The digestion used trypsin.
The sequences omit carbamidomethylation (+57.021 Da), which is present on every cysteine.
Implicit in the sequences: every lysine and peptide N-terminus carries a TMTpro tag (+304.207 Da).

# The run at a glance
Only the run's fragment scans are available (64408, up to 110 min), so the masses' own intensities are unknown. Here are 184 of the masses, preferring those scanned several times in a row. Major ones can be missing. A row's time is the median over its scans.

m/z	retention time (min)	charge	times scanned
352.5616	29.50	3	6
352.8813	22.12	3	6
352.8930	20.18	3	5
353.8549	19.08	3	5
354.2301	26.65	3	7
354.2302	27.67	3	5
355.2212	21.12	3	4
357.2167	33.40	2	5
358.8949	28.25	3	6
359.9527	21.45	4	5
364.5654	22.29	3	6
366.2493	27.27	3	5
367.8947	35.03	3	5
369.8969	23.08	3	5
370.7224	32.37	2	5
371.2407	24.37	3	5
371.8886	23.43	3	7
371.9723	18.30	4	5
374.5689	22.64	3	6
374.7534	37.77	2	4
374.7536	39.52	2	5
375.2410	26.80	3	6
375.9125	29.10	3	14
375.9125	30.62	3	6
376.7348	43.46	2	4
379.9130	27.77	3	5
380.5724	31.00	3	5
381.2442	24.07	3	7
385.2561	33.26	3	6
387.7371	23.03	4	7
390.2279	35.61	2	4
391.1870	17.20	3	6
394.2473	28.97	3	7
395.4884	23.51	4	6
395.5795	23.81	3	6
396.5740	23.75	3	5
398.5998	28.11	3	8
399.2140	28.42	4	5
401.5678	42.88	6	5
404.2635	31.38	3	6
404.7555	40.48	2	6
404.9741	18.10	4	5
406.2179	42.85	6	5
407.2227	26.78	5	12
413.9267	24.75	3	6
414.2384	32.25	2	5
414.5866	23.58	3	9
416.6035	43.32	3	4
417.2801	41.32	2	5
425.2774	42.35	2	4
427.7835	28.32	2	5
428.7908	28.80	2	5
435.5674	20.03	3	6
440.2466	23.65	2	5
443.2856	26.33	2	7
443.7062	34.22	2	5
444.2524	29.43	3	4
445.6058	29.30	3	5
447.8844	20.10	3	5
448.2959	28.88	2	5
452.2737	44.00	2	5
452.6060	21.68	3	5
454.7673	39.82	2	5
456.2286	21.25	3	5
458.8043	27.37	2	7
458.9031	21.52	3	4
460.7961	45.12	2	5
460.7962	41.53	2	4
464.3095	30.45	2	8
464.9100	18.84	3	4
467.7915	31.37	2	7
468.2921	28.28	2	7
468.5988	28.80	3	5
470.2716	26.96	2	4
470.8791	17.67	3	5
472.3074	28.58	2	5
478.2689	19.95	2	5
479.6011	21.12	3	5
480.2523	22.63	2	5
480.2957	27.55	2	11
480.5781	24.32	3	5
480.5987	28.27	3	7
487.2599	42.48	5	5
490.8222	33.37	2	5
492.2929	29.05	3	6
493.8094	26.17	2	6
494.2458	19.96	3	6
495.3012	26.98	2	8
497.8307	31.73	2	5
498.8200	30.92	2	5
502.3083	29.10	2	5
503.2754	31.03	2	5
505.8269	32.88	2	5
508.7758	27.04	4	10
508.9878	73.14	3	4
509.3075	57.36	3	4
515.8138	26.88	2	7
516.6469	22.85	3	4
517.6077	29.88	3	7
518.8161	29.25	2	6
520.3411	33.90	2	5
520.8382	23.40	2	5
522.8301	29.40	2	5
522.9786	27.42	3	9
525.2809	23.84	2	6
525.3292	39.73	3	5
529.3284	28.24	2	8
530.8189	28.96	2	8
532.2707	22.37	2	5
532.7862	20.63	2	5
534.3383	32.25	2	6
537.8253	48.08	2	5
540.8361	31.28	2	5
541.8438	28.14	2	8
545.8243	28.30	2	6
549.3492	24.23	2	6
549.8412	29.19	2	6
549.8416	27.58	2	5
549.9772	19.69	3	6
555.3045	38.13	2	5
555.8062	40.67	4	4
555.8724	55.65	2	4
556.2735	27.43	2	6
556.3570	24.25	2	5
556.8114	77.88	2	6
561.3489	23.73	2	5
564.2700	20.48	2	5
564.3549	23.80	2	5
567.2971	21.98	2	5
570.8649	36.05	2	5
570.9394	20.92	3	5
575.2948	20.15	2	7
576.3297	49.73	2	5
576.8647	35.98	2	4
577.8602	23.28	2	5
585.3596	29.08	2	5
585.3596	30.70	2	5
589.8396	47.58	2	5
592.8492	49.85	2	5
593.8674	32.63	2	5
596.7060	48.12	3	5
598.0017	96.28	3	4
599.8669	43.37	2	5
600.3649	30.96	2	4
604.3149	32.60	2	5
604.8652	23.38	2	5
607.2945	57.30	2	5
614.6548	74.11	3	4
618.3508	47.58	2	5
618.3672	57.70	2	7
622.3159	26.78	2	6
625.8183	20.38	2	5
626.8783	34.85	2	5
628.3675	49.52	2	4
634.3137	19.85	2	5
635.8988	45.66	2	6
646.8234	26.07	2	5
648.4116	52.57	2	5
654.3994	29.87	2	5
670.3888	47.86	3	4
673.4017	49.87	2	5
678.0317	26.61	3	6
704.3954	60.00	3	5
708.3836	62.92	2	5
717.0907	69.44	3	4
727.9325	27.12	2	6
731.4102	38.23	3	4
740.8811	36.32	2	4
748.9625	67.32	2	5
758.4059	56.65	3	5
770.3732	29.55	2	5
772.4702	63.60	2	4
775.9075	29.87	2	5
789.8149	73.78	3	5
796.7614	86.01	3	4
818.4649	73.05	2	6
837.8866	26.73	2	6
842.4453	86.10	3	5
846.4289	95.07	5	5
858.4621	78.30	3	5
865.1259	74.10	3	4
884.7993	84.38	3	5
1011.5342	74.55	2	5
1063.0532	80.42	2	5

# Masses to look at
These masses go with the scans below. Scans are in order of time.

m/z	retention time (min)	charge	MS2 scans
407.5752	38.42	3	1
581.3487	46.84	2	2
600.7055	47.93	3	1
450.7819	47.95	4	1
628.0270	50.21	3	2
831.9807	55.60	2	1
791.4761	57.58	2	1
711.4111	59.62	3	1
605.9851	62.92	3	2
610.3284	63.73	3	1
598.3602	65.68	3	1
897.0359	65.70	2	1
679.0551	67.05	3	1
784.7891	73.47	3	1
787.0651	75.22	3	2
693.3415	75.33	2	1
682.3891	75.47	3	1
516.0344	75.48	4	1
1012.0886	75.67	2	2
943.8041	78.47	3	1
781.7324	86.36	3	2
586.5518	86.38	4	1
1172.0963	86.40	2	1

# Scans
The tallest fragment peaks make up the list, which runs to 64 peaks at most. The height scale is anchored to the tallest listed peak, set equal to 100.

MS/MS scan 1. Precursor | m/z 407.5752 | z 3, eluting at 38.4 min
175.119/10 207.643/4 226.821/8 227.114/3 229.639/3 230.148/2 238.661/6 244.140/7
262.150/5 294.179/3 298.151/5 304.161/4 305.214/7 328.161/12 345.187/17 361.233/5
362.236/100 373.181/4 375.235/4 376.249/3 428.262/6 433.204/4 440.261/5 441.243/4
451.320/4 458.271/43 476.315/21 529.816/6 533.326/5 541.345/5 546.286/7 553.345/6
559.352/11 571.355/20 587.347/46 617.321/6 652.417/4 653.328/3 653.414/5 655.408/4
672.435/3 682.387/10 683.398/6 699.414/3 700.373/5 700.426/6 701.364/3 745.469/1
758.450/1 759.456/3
Candidate sequences: unidentified

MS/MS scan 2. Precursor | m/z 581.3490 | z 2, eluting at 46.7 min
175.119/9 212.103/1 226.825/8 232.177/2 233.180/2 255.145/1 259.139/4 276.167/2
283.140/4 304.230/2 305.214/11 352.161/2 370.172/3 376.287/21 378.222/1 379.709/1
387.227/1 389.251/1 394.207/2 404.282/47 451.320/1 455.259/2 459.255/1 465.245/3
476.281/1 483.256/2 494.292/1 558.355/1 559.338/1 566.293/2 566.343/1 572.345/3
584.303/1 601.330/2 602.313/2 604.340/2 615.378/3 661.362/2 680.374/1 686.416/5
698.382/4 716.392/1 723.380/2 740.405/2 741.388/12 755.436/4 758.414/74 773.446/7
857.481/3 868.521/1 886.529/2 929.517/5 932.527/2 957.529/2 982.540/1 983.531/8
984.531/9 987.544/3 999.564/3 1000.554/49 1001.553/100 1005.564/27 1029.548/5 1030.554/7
Candidate sequences: {"VPGGASLTR": "secure"}
Peaks accounted for: 175.119 y1, 212.103 int. PGG, 259.139 y2-NH3, 276.167 y2, 283.140 int. PGGA, 305.214 tag ion, 370.172 int. PGGAS, 376.287 a1, 379.709 y8 2+, 389.251 y3, 404.282 b1, 459.255 y4-NH3, 476.281 y4, 483.256 int. PGGASL, 558.355 b3, 572.345 prec-H2O 2+, 604.340 y6, 615.378 b4, 661.362 y7, 686.416 b5, 740.405 y8-H2O, 741.388 y8-NH3, 755.436 b6-H2O, 758.414 y8, 773.446 b6, 868.521 b7-H2O, 886.529 b7

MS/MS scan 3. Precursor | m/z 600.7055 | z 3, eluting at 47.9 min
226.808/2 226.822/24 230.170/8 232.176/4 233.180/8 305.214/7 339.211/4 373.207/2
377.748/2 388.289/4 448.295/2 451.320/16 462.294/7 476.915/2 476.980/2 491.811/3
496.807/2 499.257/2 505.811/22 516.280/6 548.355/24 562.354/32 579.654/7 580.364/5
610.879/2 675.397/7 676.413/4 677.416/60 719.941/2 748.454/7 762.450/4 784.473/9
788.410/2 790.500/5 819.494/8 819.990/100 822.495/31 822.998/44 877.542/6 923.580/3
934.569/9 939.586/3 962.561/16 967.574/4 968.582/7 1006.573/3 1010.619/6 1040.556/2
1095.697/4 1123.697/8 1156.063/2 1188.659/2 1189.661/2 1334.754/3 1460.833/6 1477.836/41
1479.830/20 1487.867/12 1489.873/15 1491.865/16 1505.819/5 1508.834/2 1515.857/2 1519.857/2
Candidate sequences: {"GKESLPEK": "secure"}
Peaks accounted for: 305.214 tag ion, 339.211 y3 2+, 451.320 y1, 462.294 b3 2+, 496.807 b4-H2O 2+, 505.811 b4 2+, 562.354 b5 2+, 580.364 y2, 610.879 b6 2+, 675.397 b7 2+, 677.416 y3, 719.941 y7 2+, 790.500 y4, 923.580 b3, 1006.573 y6, 1010.619 b4, 1095.697 a5, 1123.697 b5

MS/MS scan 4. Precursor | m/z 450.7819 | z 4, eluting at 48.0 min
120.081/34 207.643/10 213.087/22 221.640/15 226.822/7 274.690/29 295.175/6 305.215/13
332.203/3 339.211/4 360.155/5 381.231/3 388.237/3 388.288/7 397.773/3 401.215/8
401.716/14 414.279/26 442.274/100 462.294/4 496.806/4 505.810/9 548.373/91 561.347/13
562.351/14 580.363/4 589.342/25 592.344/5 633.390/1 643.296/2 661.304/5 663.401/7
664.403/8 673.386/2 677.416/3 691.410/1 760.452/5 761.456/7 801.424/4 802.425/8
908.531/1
Same neutral mass as scan 3, at another charge and at about the same time. Shared peaks include that scan's b3 2+, b4 2+, b5 2+, y2, y3 and y3 2+.
Candidate sequences: {"GKESLPEK": "probable"}
Peaks accounted for: 305.215 tag ion, 339.211 y3 2+, 397.773 b2 2+, 462.294 b3 2+, 496.806 b4-H2O 2+, 505.810 b4 2+, 562.351 b5 2+, 580.363 y2, 677.416 y3

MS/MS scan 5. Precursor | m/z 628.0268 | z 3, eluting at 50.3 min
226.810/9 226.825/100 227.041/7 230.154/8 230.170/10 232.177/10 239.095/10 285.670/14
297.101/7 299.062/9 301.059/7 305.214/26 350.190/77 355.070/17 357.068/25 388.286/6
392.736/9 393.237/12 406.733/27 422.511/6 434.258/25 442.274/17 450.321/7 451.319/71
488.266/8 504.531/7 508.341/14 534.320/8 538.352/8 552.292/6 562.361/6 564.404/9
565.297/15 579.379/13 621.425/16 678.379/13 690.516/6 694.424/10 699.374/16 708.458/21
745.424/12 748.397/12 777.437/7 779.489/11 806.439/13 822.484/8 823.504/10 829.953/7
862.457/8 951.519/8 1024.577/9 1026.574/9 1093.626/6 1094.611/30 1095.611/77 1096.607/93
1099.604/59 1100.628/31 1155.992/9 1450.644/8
Candidate sequences: {"HQEIYQASGLK": "secure"}
Peaks accounted for: 285.670 b2 2+, 305.214 tag ion, 350.190 b3 2+, 406.733 b4 2+, 442.274 b1, 451.319 y1, 488.266 b5 2+, 552.292 b6 2+, 564.404 y2, 621.425 y3, 699.374 b3, 708.458 y4, 779.489 y5

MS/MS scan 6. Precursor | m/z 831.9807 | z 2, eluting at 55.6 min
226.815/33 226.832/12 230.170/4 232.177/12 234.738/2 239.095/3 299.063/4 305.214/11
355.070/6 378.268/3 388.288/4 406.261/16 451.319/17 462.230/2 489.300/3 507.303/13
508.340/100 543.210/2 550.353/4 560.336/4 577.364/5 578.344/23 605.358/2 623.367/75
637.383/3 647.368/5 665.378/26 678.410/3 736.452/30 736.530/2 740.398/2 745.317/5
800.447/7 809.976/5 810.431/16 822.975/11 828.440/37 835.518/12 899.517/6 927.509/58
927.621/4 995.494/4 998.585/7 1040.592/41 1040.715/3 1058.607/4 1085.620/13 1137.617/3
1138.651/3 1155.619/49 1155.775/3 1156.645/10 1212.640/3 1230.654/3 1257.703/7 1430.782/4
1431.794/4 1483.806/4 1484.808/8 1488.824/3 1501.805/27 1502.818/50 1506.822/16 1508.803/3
Candidate sequences: {"TTASYVIN[+0.9840]GK": "secure"}
Peaks accounted for: 305.214 tag ion, 378.268 a1, 406.261 b1, 451.319 y1, 489.300 b2-H2O, 507.303 b2, 508.340 y2, 550.353 a3, 560.336 b3-H2O, 578.344 b3, 605.358 y3-H2O, 623.367 y3, 637.383 a4, 647.368 b4-H2O, 665.378 b4, 736.452 y4, 800.447 a5, 810.431 b5-H2O, 822.975 prec-H2O 2+, 828.440 b5, 835.518 y5, 899.517 a6, 927.509 b6, 998.585 y6, 1040.592 b7, 1085.620 y7, 1137.617 b8-H2O, 1138.651 y8-H2O, 1155.619 b8, 1156.645 y8, 1212.640 b9, 1257.703 y9

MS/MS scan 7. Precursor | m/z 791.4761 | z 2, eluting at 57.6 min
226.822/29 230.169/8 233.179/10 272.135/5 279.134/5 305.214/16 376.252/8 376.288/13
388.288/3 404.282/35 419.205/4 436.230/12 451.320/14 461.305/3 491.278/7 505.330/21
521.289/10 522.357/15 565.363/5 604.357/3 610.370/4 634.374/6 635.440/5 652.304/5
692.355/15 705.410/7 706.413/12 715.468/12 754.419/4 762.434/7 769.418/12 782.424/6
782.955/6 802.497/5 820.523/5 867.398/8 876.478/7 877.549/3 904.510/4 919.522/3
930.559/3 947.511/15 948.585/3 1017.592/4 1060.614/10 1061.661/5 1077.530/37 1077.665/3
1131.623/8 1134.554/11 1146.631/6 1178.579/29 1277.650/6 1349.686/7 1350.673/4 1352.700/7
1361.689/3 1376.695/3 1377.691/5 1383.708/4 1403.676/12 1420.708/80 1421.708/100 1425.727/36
Candidate sequences: {"SELQNAIAK": "secure"}
Peaks accounted for: 305.214 tag ion, 451.320 y1, 505.330 y2-NH3, 521.289 b2, 522.357 y2, 634.374 b3, 635.440 y3, 762.434 b4, 782.955 prec-NH3 2+, 820.523 y5, 876.478 b5, 919.522 a6, 947.511 b6, 948.585 y6, 1061.661 y7, 1131.623 b8

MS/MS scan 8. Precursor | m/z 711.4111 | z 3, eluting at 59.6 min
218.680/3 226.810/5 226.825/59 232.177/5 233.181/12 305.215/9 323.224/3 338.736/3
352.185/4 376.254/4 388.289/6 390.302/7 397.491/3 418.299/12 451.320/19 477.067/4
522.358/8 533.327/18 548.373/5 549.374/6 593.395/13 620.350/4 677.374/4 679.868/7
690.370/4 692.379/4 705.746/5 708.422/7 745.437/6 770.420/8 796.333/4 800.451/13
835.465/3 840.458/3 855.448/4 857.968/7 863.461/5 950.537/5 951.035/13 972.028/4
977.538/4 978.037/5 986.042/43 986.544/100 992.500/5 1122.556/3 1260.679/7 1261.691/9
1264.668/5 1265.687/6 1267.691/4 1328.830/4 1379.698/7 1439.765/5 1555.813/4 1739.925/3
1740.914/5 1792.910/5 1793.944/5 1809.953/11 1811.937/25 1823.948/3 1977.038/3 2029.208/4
Candidate sequences: {"IDSGWEKDAAK": "secure"}
Peaks accounted for: 305.215 tag ion, 390.302 a1, 418.299 b1, 451.320 y1, 522.358 y2, 533.327 b2, 593.395 y3, 677.374 b4, 708.422 y4, 770.420 b8 2+, 800.451 y9 2+, 835.465 a5, 857.968 y10 2+, 863.461 b5, 992.500 b6

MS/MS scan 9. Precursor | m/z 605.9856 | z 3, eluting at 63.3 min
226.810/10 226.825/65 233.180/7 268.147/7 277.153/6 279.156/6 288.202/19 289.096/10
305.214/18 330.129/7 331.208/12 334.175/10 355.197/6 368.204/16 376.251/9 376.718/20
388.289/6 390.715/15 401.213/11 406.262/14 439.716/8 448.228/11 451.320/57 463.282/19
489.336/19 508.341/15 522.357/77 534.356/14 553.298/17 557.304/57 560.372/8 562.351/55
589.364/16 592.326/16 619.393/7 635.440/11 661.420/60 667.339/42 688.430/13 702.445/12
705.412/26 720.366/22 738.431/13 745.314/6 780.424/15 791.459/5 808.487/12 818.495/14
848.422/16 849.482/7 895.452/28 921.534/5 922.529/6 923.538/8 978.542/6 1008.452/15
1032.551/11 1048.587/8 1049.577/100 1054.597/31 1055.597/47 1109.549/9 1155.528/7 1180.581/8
Candidate sequences: {"TGVVFCQYPEGVR": "secure"}
Peaks accounted for: 279.156 y5 2+, 305.214 tag ion, 331.208 y3, 406.262 b1, 463.282 b2, 534.356 a3, 557.304 y5, 562.351 b3, 661.420 b4, 720.366 y6, 808.487 b5, 848.422 y7, 1008.452 y8, 1155.528 y9
Looks chimeric with: TM[+15.9949]NIDVDAIAK/3 at m/z 605.68, with 451.320 y1, 522.357 y2, 553.298 b2, 635.440 y3, 667.339 b3, 780.424 b4, 895.452 b5, 1109.549 b7, 1180.581 b8

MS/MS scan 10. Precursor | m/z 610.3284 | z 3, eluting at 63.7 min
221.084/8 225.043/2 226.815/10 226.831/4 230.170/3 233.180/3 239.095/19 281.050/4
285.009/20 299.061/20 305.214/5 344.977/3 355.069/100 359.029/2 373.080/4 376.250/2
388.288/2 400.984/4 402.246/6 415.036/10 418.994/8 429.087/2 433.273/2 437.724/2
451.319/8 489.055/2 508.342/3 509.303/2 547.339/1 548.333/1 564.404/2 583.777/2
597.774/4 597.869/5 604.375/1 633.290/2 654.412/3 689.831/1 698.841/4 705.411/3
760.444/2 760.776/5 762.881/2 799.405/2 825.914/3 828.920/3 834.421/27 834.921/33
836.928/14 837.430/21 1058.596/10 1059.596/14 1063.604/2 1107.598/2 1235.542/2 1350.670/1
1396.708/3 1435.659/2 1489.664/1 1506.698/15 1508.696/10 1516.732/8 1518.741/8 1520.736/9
Candidate sequences: {"QSMASAYEAIK, carrying a sodium ion in place of a proton (+21.982 Da) at an undetermined site": "outside chance"}
Peaks accounted for: 305.214 tag ion, 433.273 b1, 451.319 y1, 564.404 y2, 1107.598 y7, 1396.708 y10

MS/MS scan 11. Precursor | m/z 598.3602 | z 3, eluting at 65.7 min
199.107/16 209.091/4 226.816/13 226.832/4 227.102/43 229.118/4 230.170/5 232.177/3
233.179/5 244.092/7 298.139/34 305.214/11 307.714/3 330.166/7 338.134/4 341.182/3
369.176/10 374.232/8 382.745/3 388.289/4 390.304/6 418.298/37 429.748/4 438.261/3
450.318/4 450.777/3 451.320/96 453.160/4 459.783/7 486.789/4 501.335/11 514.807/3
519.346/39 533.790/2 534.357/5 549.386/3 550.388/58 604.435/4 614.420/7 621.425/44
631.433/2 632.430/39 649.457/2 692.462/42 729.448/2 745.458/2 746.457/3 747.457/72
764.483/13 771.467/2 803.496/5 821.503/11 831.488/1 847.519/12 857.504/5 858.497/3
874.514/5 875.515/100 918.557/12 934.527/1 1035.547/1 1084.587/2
Candidate sequences: {"ITLDQPEAAVK": "secure"}
Peaks accounted for: 199.107 int. PE-CO, 209.091 int. PE-H2O, 227.102 int. PE, 229.118 int. LD, 244.092 int. DQ, 298.139 int. PEA, 305.214 tag ion, 330.166 int. TLD, 369.176 int. PEAA, 390.304 a1, 418.298 b1, 450.777 y6-H2O 2+, 451.320 y1, 459.783 y6 2+, 501.335 b2-H2O, 514.807 y7-H2O 2+, 519.346 b2, 550.388 y2, 604.435 a3, 614.420 b3-H2O, 621.425 y3, 632.430 b3, 692.462 y4, 729.448 b4-H2O, 747.457 b4, 803.496 y5-H2O, 821.503 y5, 847.519 a5, 857.504 b5-H2O, 858.497 b5-NH3, 875.515 b5, 918.557 y6, 1084.587 b7-NH3

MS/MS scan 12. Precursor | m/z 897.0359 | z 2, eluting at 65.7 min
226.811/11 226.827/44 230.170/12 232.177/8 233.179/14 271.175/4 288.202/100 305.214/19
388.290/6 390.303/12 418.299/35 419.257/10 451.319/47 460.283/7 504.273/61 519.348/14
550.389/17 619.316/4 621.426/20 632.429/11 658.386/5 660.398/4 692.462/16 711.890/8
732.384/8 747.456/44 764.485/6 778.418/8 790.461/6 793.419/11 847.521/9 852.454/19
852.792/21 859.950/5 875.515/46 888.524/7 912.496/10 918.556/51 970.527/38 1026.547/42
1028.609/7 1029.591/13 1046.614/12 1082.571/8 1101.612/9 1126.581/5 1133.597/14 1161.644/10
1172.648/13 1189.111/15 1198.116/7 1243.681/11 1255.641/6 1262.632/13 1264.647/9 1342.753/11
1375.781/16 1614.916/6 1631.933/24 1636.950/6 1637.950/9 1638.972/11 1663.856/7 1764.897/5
Same neutral mass as scan 11, in a different charge state and at about the same time. Shared peaks include scan 11's b3, b4, b5, y1, y2, y3, y4 and y6.
Candidate sequences: {"ITLDQPEAAVK": "secure"}
Peaks accounted for: 305.214 tag ion, 390.303 a1, 418.299 b1, 451.319 y1, 519.348 b2, 550.389 y2, 621.426 y3, 632.429 b3, 692.462 y4, 747.456 b4, 847.521 a5, 875.515 b5, 888.524 prec-NH3 2+, 918.556 y6, 1028.609 y7-H2O, 1029.591 y7-NH3, 1046.614 y7, 1101.612 b7, 1161.644 y8, 1172.648 b8, 1243.681 b9, 1342.753 b10, 1375.781 y10

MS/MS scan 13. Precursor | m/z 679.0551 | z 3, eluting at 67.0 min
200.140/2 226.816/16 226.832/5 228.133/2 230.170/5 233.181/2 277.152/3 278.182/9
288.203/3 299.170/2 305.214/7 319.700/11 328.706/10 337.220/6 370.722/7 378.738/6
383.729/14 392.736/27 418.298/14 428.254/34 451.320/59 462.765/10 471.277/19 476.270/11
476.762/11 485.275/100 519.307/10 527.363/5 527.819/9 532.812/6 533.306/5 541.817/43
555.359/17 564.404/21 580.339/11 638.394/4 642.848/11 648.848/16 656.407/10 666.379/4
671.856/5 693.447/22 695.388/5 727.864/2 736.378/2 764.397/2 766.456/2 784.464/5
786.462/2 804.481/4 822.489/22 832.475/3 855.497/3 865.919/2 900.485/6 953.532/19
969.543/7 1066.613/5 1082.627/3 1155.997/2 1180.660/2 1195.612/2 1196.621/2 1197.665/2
Candidate sequences: {"LHTQANLMEEIK": "secure"}
Peaks accounted for: 200.140 int. NL-CO, 228.133 int. NL, 278.182 b2 2+, 299.170 int. ANL, 305.214 tag ion, 319.700 b3-H2O 2+, 328.706 b3 2+, 383.729 b4-H2O 2+, 392.736 b4 2+, 418.298 b1, 428.254 b5 2+, 451.320 y1, 476.270 b6-H2O 2+, 476.762 b6-NH3 2+, 485.275 b6 2+, 527.363 a2, 532.812 b7-H2O 2+, 533.306 b7-NH3 2+, 541.817 b7 2+, 555.359 b2, 564.404 y2, 638.394 b3-H2O, 656.407 b3, 671.856 b9 2+, 693.447 y3, 727.864 b10-NH3 2+, 736.378 b10 2+, 766.456 b4-H2O, 784.464 b4, 804.481 y4-H2O, 822.489 y4, 855.497 b5, 953.532 y5, 969.543 b6, 1066.613 y6, 1082.627 b7, 1180.660 y7

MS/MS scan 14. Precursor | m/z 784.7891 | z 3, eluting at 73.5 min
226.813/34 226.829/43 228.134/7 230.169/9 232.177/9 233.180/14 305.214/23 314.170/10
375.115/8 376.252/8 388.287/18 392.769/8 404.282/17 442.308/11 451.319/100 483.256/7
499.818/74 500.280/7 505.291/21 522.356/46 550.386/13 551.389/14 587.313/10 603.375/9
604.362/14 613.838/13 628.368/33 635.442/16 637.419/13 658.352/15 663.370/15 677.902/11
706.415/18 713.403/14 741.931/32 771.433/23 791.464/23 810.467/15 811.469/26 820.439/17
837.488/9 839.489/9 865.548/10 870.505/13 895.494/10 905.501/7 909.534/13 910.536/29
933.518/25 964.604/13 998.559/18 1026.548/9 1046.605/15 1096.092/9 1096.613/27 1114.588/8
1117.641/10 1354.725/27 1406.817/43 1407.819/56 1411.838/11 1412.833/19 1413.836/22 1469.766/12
Candidate sequences: {"RPILVN[+0.9840]GAEVGAVIASPVER": "secure"}
Peaks accounted for: 228.134 int. VGA, 305.214 tag ion, 392.769 b4 2+, 442.308 b5 2+, 483.256 y4-NH3, 499.818 b6 2+, 500.280 y4, 587.313 y5, 613.838 y12 2+, 628.368 b9 2+, 658.352 y6, 677.902 b10 2+, 706.415 b11 2+, 741.931 b12 2+, 771.433 y7, 791.464 b13 2+, 839.489 b14-NH3 2+, 870.505 y8, 998.559 y10, 1354.725 y14, 1469.766 y15

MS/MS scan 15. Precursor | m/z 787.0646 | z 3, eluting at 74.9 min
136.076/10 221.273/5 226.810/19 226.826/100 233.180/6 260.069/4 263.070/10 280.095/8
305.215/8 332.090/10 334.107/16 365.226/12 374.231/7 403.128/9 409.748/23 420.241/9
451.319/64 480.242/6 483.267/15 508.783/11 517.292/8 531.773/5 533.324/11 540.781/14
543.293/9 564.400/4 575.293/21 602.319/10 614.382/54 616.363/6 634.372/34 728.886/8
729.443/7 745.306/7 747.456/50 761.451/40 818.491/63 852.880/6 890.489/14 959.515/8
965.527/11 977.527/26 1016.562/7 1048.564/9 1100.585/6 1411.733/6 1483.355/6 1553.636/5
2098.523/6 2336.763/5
Candidate sequences: {"DITLAM[+15.9949]DCAASEFYK": "secure"}
Peaks accounted for: 136.076 imm Y, 263.070 int. M[+15.9949]D, 305.215 tag ion, 334.107 int. AM[+15.9949]D, 420.241 b1, 451.319 y1, 533.324 b2, 614.382 y2, 616.363 b3-H2O, 634.372 b3, 729.443 b4-H2O, 747.456 b4, 761.451 y3, 818.491 b5, 890.489 y4, 959.515 y5-H2O, 965.527 b6, 977.527 y5, 1016.562 b7-CH4SO, 1048.564 y6

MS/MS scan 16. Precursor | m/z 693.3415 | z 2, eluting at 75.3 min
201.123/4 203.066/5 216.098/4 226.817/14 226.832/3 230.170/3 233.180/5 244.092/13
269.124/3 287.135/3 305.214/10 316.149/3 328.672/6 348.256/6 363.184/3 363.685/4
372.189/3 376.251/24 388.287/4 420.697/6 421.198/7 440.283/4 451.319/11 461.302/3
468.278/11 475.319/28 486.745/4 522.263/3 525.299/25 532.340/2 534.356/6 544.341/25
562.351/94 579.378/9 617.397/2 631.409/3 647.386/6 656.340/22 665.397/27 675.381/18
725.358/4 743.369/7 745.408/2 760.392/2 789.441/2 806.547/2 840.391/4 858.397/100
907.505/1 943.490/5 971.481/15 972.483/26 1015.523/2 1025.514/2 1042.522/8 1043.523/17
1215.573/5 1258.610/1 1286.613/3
Candidate sequences: no confident match

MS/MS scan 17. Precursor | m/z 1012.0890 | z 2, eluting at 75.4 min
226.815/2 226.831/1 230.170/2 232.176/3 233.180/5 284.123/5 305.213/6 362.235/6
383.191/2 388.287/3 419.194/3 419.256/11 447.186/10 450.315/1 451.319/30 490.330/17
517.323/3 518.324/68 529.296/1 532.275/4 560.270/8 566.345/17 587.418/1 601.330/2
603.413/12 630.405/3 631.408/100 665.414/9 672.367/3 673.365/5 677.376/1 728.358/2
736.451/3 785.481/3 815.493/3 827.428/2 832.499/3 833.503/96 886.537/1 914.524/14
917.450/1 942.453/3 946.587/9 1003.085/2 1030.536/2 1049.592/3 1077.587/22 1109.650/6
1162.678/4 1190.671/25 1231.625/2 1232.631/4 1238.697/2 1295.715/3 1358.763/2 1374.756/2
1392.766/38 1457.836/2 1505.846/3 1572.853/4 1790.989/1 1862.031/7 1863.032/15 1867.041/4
Candidate sequences: {"GGVIPGEYIPAVDK": "secure"}
Peaks accounted for: 284.123 int. PGE, 305.213 tag ion, 362.235 b1, 383.191 int. PAVD, 419.256 b2, 447.186 int. PGEY, 451.319 y1, 490.330 a3, 518.324 b3, 560.270 int. PGEYI, 566.345 y2, 603.413 a4, 631.408 b4, 665.414 y3, 736.451 y4, 785.481 b6, 815.493 y5-H2O, 833.503 y5, 914.524 b7, 946.587 y6, 1003.085 prec-H2O 2+, 1049.592 a8, 1077.587 b8, 1109.650 y7, 1162.678 a9, 1190.671 b9, 1238.697 y8, 1295.715 y9, 1358.763 b11, 1374.756 y10-H2O, 1392.766 y10, 1457.836 b12, 1505.846 y11, 1572.853 b13

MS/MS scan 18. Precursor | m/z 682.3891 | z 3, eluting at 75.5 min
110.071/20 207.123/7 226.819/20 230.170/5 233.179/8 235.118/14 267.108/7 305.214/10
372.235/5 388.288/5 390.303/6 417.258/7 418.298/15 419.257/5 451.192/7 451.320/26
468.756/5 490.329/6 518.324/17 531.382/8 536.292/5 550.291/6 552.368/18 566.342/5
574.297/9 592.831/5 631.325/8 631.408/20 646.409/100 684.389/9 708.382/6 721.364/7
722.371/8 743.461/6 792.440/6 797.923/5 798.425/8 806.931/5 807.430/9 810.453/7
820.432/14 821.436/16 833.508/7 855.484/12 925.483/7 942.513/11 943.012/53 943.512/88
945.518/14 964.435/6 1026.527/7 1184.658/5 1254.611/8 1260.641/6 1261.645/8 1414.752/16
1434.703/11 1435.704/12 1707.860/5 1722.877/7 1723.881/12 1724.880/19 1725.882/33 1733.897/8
Candidate sequences: {"GGVIPGEYIPAVDK + a sodium ion in place of a proton (+21.982 Da) (site open)": "uncertain"}
Peaks accounted for: 305.214 tag ion, 417.258 y5 2+, 419.257 b2, 451.320 y1, 490.329 a3, 518.324 b3, 566.342 y2, 631.408 b4, 833.508 y5, 1414.752 y10

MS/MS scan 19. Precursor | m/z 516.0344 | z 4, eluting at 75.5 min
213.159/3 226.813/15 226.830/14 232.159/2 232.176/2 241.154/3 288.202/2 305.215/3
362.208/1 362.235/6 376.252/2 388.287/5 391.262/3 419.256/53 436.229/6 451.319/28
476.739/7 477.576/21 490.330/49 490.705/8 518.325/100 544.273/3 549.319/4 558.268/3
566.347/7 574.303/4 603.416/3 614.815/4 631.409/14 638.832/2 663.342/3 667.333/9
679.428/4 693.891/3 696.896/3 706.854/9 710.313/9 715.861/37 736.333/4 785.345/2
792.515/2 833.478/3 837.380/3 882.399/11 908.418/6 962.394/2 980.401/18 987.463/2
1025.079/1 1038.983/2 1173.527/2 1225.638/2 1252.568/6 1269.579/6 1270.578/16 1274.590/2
Candidate sequences: none found

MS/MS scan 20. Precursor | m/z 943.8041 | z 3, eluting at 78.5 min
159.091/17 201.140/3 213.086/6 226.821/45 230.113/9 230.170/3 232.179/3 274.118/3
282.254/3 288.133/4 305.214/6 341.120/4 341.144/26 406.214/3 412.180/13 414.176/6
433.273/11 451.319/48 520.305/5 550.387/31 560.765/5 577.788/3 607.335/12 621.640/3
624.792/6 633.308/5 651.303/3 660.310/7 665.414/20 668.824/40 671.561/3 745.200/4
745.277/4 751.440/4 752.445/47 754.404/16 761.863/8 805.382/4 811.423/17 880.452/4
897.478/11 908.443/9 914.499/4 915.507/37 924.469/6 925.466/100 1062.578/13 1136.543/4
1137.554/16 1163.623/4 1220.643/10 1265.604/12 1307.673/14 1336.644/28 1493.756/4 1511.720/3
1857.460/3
Candidate sequences: {"QSSFGNPDQAWSGTFYSDVK": "secure"}
Peaks accounted for: 159.091 imm W, 213.086 int. PD, 274.118 int. WS, 305.214 tag ion, 341.144 int. PDQ, 412.180 int. PDQA, 433.273 b1, 451.319 y1, 520.305 b2, 550.387 y2, 607.335 b3, 665.414 y3, 752.445 y4, 754.404 b4, 811.423 b5, 897.478 a6, 908.443 b6-NH3, 915.507 y5, 925.466 b6, 1062.578 y6, 1137.554 b8, 1163.623 y7, 1220.643 y8, 1265.604 b9, 1307.673 y9, 1336.644 b10, 1493.756 y10

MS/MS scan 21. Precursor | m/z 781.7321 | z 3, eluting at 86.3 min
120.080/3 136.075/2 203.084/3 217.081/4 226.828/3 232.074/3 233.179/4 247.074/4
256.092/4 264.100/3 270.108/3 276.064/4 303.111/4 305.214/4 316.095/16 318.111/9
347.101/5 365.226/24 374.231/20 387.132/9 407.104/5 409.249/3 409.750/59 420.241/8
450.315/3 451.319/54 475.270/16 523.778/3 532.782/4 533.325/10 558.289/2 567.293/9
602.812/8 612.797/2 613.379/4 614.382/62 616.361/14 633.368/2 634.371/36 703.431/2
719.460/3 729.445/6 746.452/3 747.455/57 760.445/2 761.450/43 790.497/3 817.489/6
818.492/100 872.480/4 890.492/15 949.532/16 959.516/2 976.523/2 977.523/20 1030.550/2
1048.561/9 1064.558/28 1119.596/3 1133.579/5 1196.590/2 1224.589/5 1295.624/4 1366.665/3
Against scan 15, the neutral mass is about 16.00 Da lighter. Recurring here: that scan's b4, b5, y1, y2, y3, y4, y5 and y6. Moved by the same mass: scan 15's b6 to 949.532.
Candidate sequences: {"DITLAMDCAASEFYK": "secure"}
Peaks accounted for: 120.080 imm F, 136.075 imm Y, 203.084 int. AM, 217.081 int. SE, 232.074 int. CA, 247.074 int. MD, 276.064 int. DC, 303.111 int. CAA, 305.214 tag ion, 318.111 int. AMD, 347.101 int. DCA, 407.104 int. MDC, 420.241 b1, 451.319 y1, 533.325 b2, 614.382 y2, 616.361 b3-H2O, 634.371 b3, 719.460 a4, 729.445 b4-H2O, 747.455 b4, 761.450 y3, 790.497 a5, 818.492 b5, 872.480 y4-H2O, 890.492 y4, 949.532 b6, 959.516 y5-H2O, 977.523 y5, 1030.550 y6-H2O, 1048.561 y6, 1064.558 b7, 1119.596 y7, 1196.590 a8, 1224.589 b8, 1295.624 b9, 1366.665 b10

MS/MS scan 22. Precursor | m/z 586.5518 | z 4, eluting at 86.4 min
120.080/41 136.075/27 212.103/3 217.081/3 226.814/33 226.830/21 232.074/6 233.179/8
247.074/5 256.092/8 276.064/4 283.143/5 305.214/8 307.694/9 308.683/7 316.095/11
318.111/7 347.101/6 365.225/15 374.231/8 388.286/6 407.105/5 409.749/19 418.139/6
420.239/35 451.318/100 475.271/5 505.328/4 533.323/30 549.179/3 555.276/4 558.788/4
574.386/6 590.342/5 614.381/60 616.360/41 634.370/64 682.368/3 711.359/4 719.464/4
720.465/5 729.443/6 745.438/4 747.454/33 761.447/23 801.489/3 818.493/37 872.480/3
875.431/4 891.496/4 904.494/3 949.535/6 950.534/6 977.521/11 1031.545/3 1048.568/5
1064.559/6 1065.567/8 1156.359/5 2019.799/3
Same neutral mass as scan 21, at another charge and at about the same time. Shared peaks include scan 21's b5, b6, b7, y1, y2, y3, y5 and y6.
Candidate sequences: {"DITLAMDCAASEFYK": "secure"}
Peaks accounted for: 120.080 imm F, 136.075 imm Y, 217.081 int. SE, 232.074 int. CA, 247.074 int. MD, 276.064 int. DC, 305.214 tag ion, 307.694 y2 2+, 318.111 int. AMD, 347.101 int. DCA, 407.105 int. MDC, 418.139 int. DCAA, 420.239 b1, 451.318 y1, 505.328 a2, 533.323 b2, 614.381 y2, 616.360 b3-H2O, 634.370 b3, 719.464 a4, 729.443 b4-H2O, 747.454 b4, 761.447 y3, 818.493 b5, 872.480 y4-H2O, 949.535 b6, 950.534 b6 isotope, 977.521 y5, 1048.568 y6, 1064.559 b7, 1065.567 b7 isotope

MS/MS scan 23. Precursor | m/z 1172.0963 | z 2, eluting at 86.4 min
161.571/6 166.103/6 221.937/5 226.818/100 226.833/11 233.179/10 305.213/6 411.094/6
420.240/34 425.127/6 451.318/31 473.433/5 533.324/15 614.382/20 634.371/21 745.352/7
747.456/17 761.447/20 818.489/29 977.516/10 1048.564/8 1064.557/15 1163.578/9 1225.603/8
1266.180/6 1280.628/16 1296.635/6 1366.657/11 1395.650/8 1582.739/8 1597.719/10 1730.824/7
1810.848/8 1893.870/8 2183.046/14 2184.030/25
The same neutral mass as scan 22, at another charge and at about the same time. Shared peaks include that scan's b4, b5, b7, y1, y2, y3, y5 and y6.
Candidate sequences: {"DITLAMDCAASEFYK": "secure"}
Peaks accounted for: 305.213 tag ion, 420.240 b1, 451.318 y1, 533.324 b2, 614.382 y2, 634.371 b3, 747.456 b4, 761.447 y3, 818.489 b5, 977.516 y5, 1048.564 y6, 1064.557 b7, 1163.578 prec-NH3 2+, 1366.657 b10, 1582.739 b12, 1810.848 y13

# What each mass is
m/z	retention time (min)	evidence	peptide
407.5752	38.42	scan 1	unassigned
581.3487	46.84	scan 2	VPGGASLTR
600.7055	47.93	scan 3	GKESLPEK
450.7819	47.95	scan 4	GKESLPEK
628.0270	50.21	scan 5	HQEIYQASGLK
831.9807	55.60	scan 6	TTASYVIN[+0.9840]GK
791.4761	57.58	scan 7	SELQNAIAK
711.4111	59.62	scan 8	IDSGWEKDAAK
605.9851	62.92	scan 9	TGVVFCQYPEGVR
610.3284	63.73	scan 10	QSMASAYEAIK + a sodium ion in place of a proton (+21.982 Da) (site open) (only a guess)
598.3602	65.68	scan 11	ITLDQPEAAVK
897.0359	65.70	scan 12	ITLDQPEAAVK
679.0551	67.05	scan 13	LHTQANLMEEIK
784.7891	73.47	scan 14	RPILVN[+0.9840]GAEVGAVIASPVER
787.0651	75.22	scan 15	DITLAM[+15.9949]DCAASEFYK
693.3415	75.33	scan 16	unassigned
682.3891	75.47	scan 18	GGVIPGEYIPAVDK and a sodium ion in place of a proton (+21.982 Da), position not fixed by the fragments (only a guess)
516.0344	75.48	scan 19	unassigned
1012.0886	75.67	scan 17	GGVIPGEYIPAVDK
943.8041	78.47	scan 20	QSSFGNPDQAWSGTFYSDVK
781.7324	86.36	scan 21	DITLAMDCAASEFYK
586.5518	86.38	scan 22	DITLAMDCAASEFYK
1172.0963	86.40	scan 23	DITLAMDCAASEFYK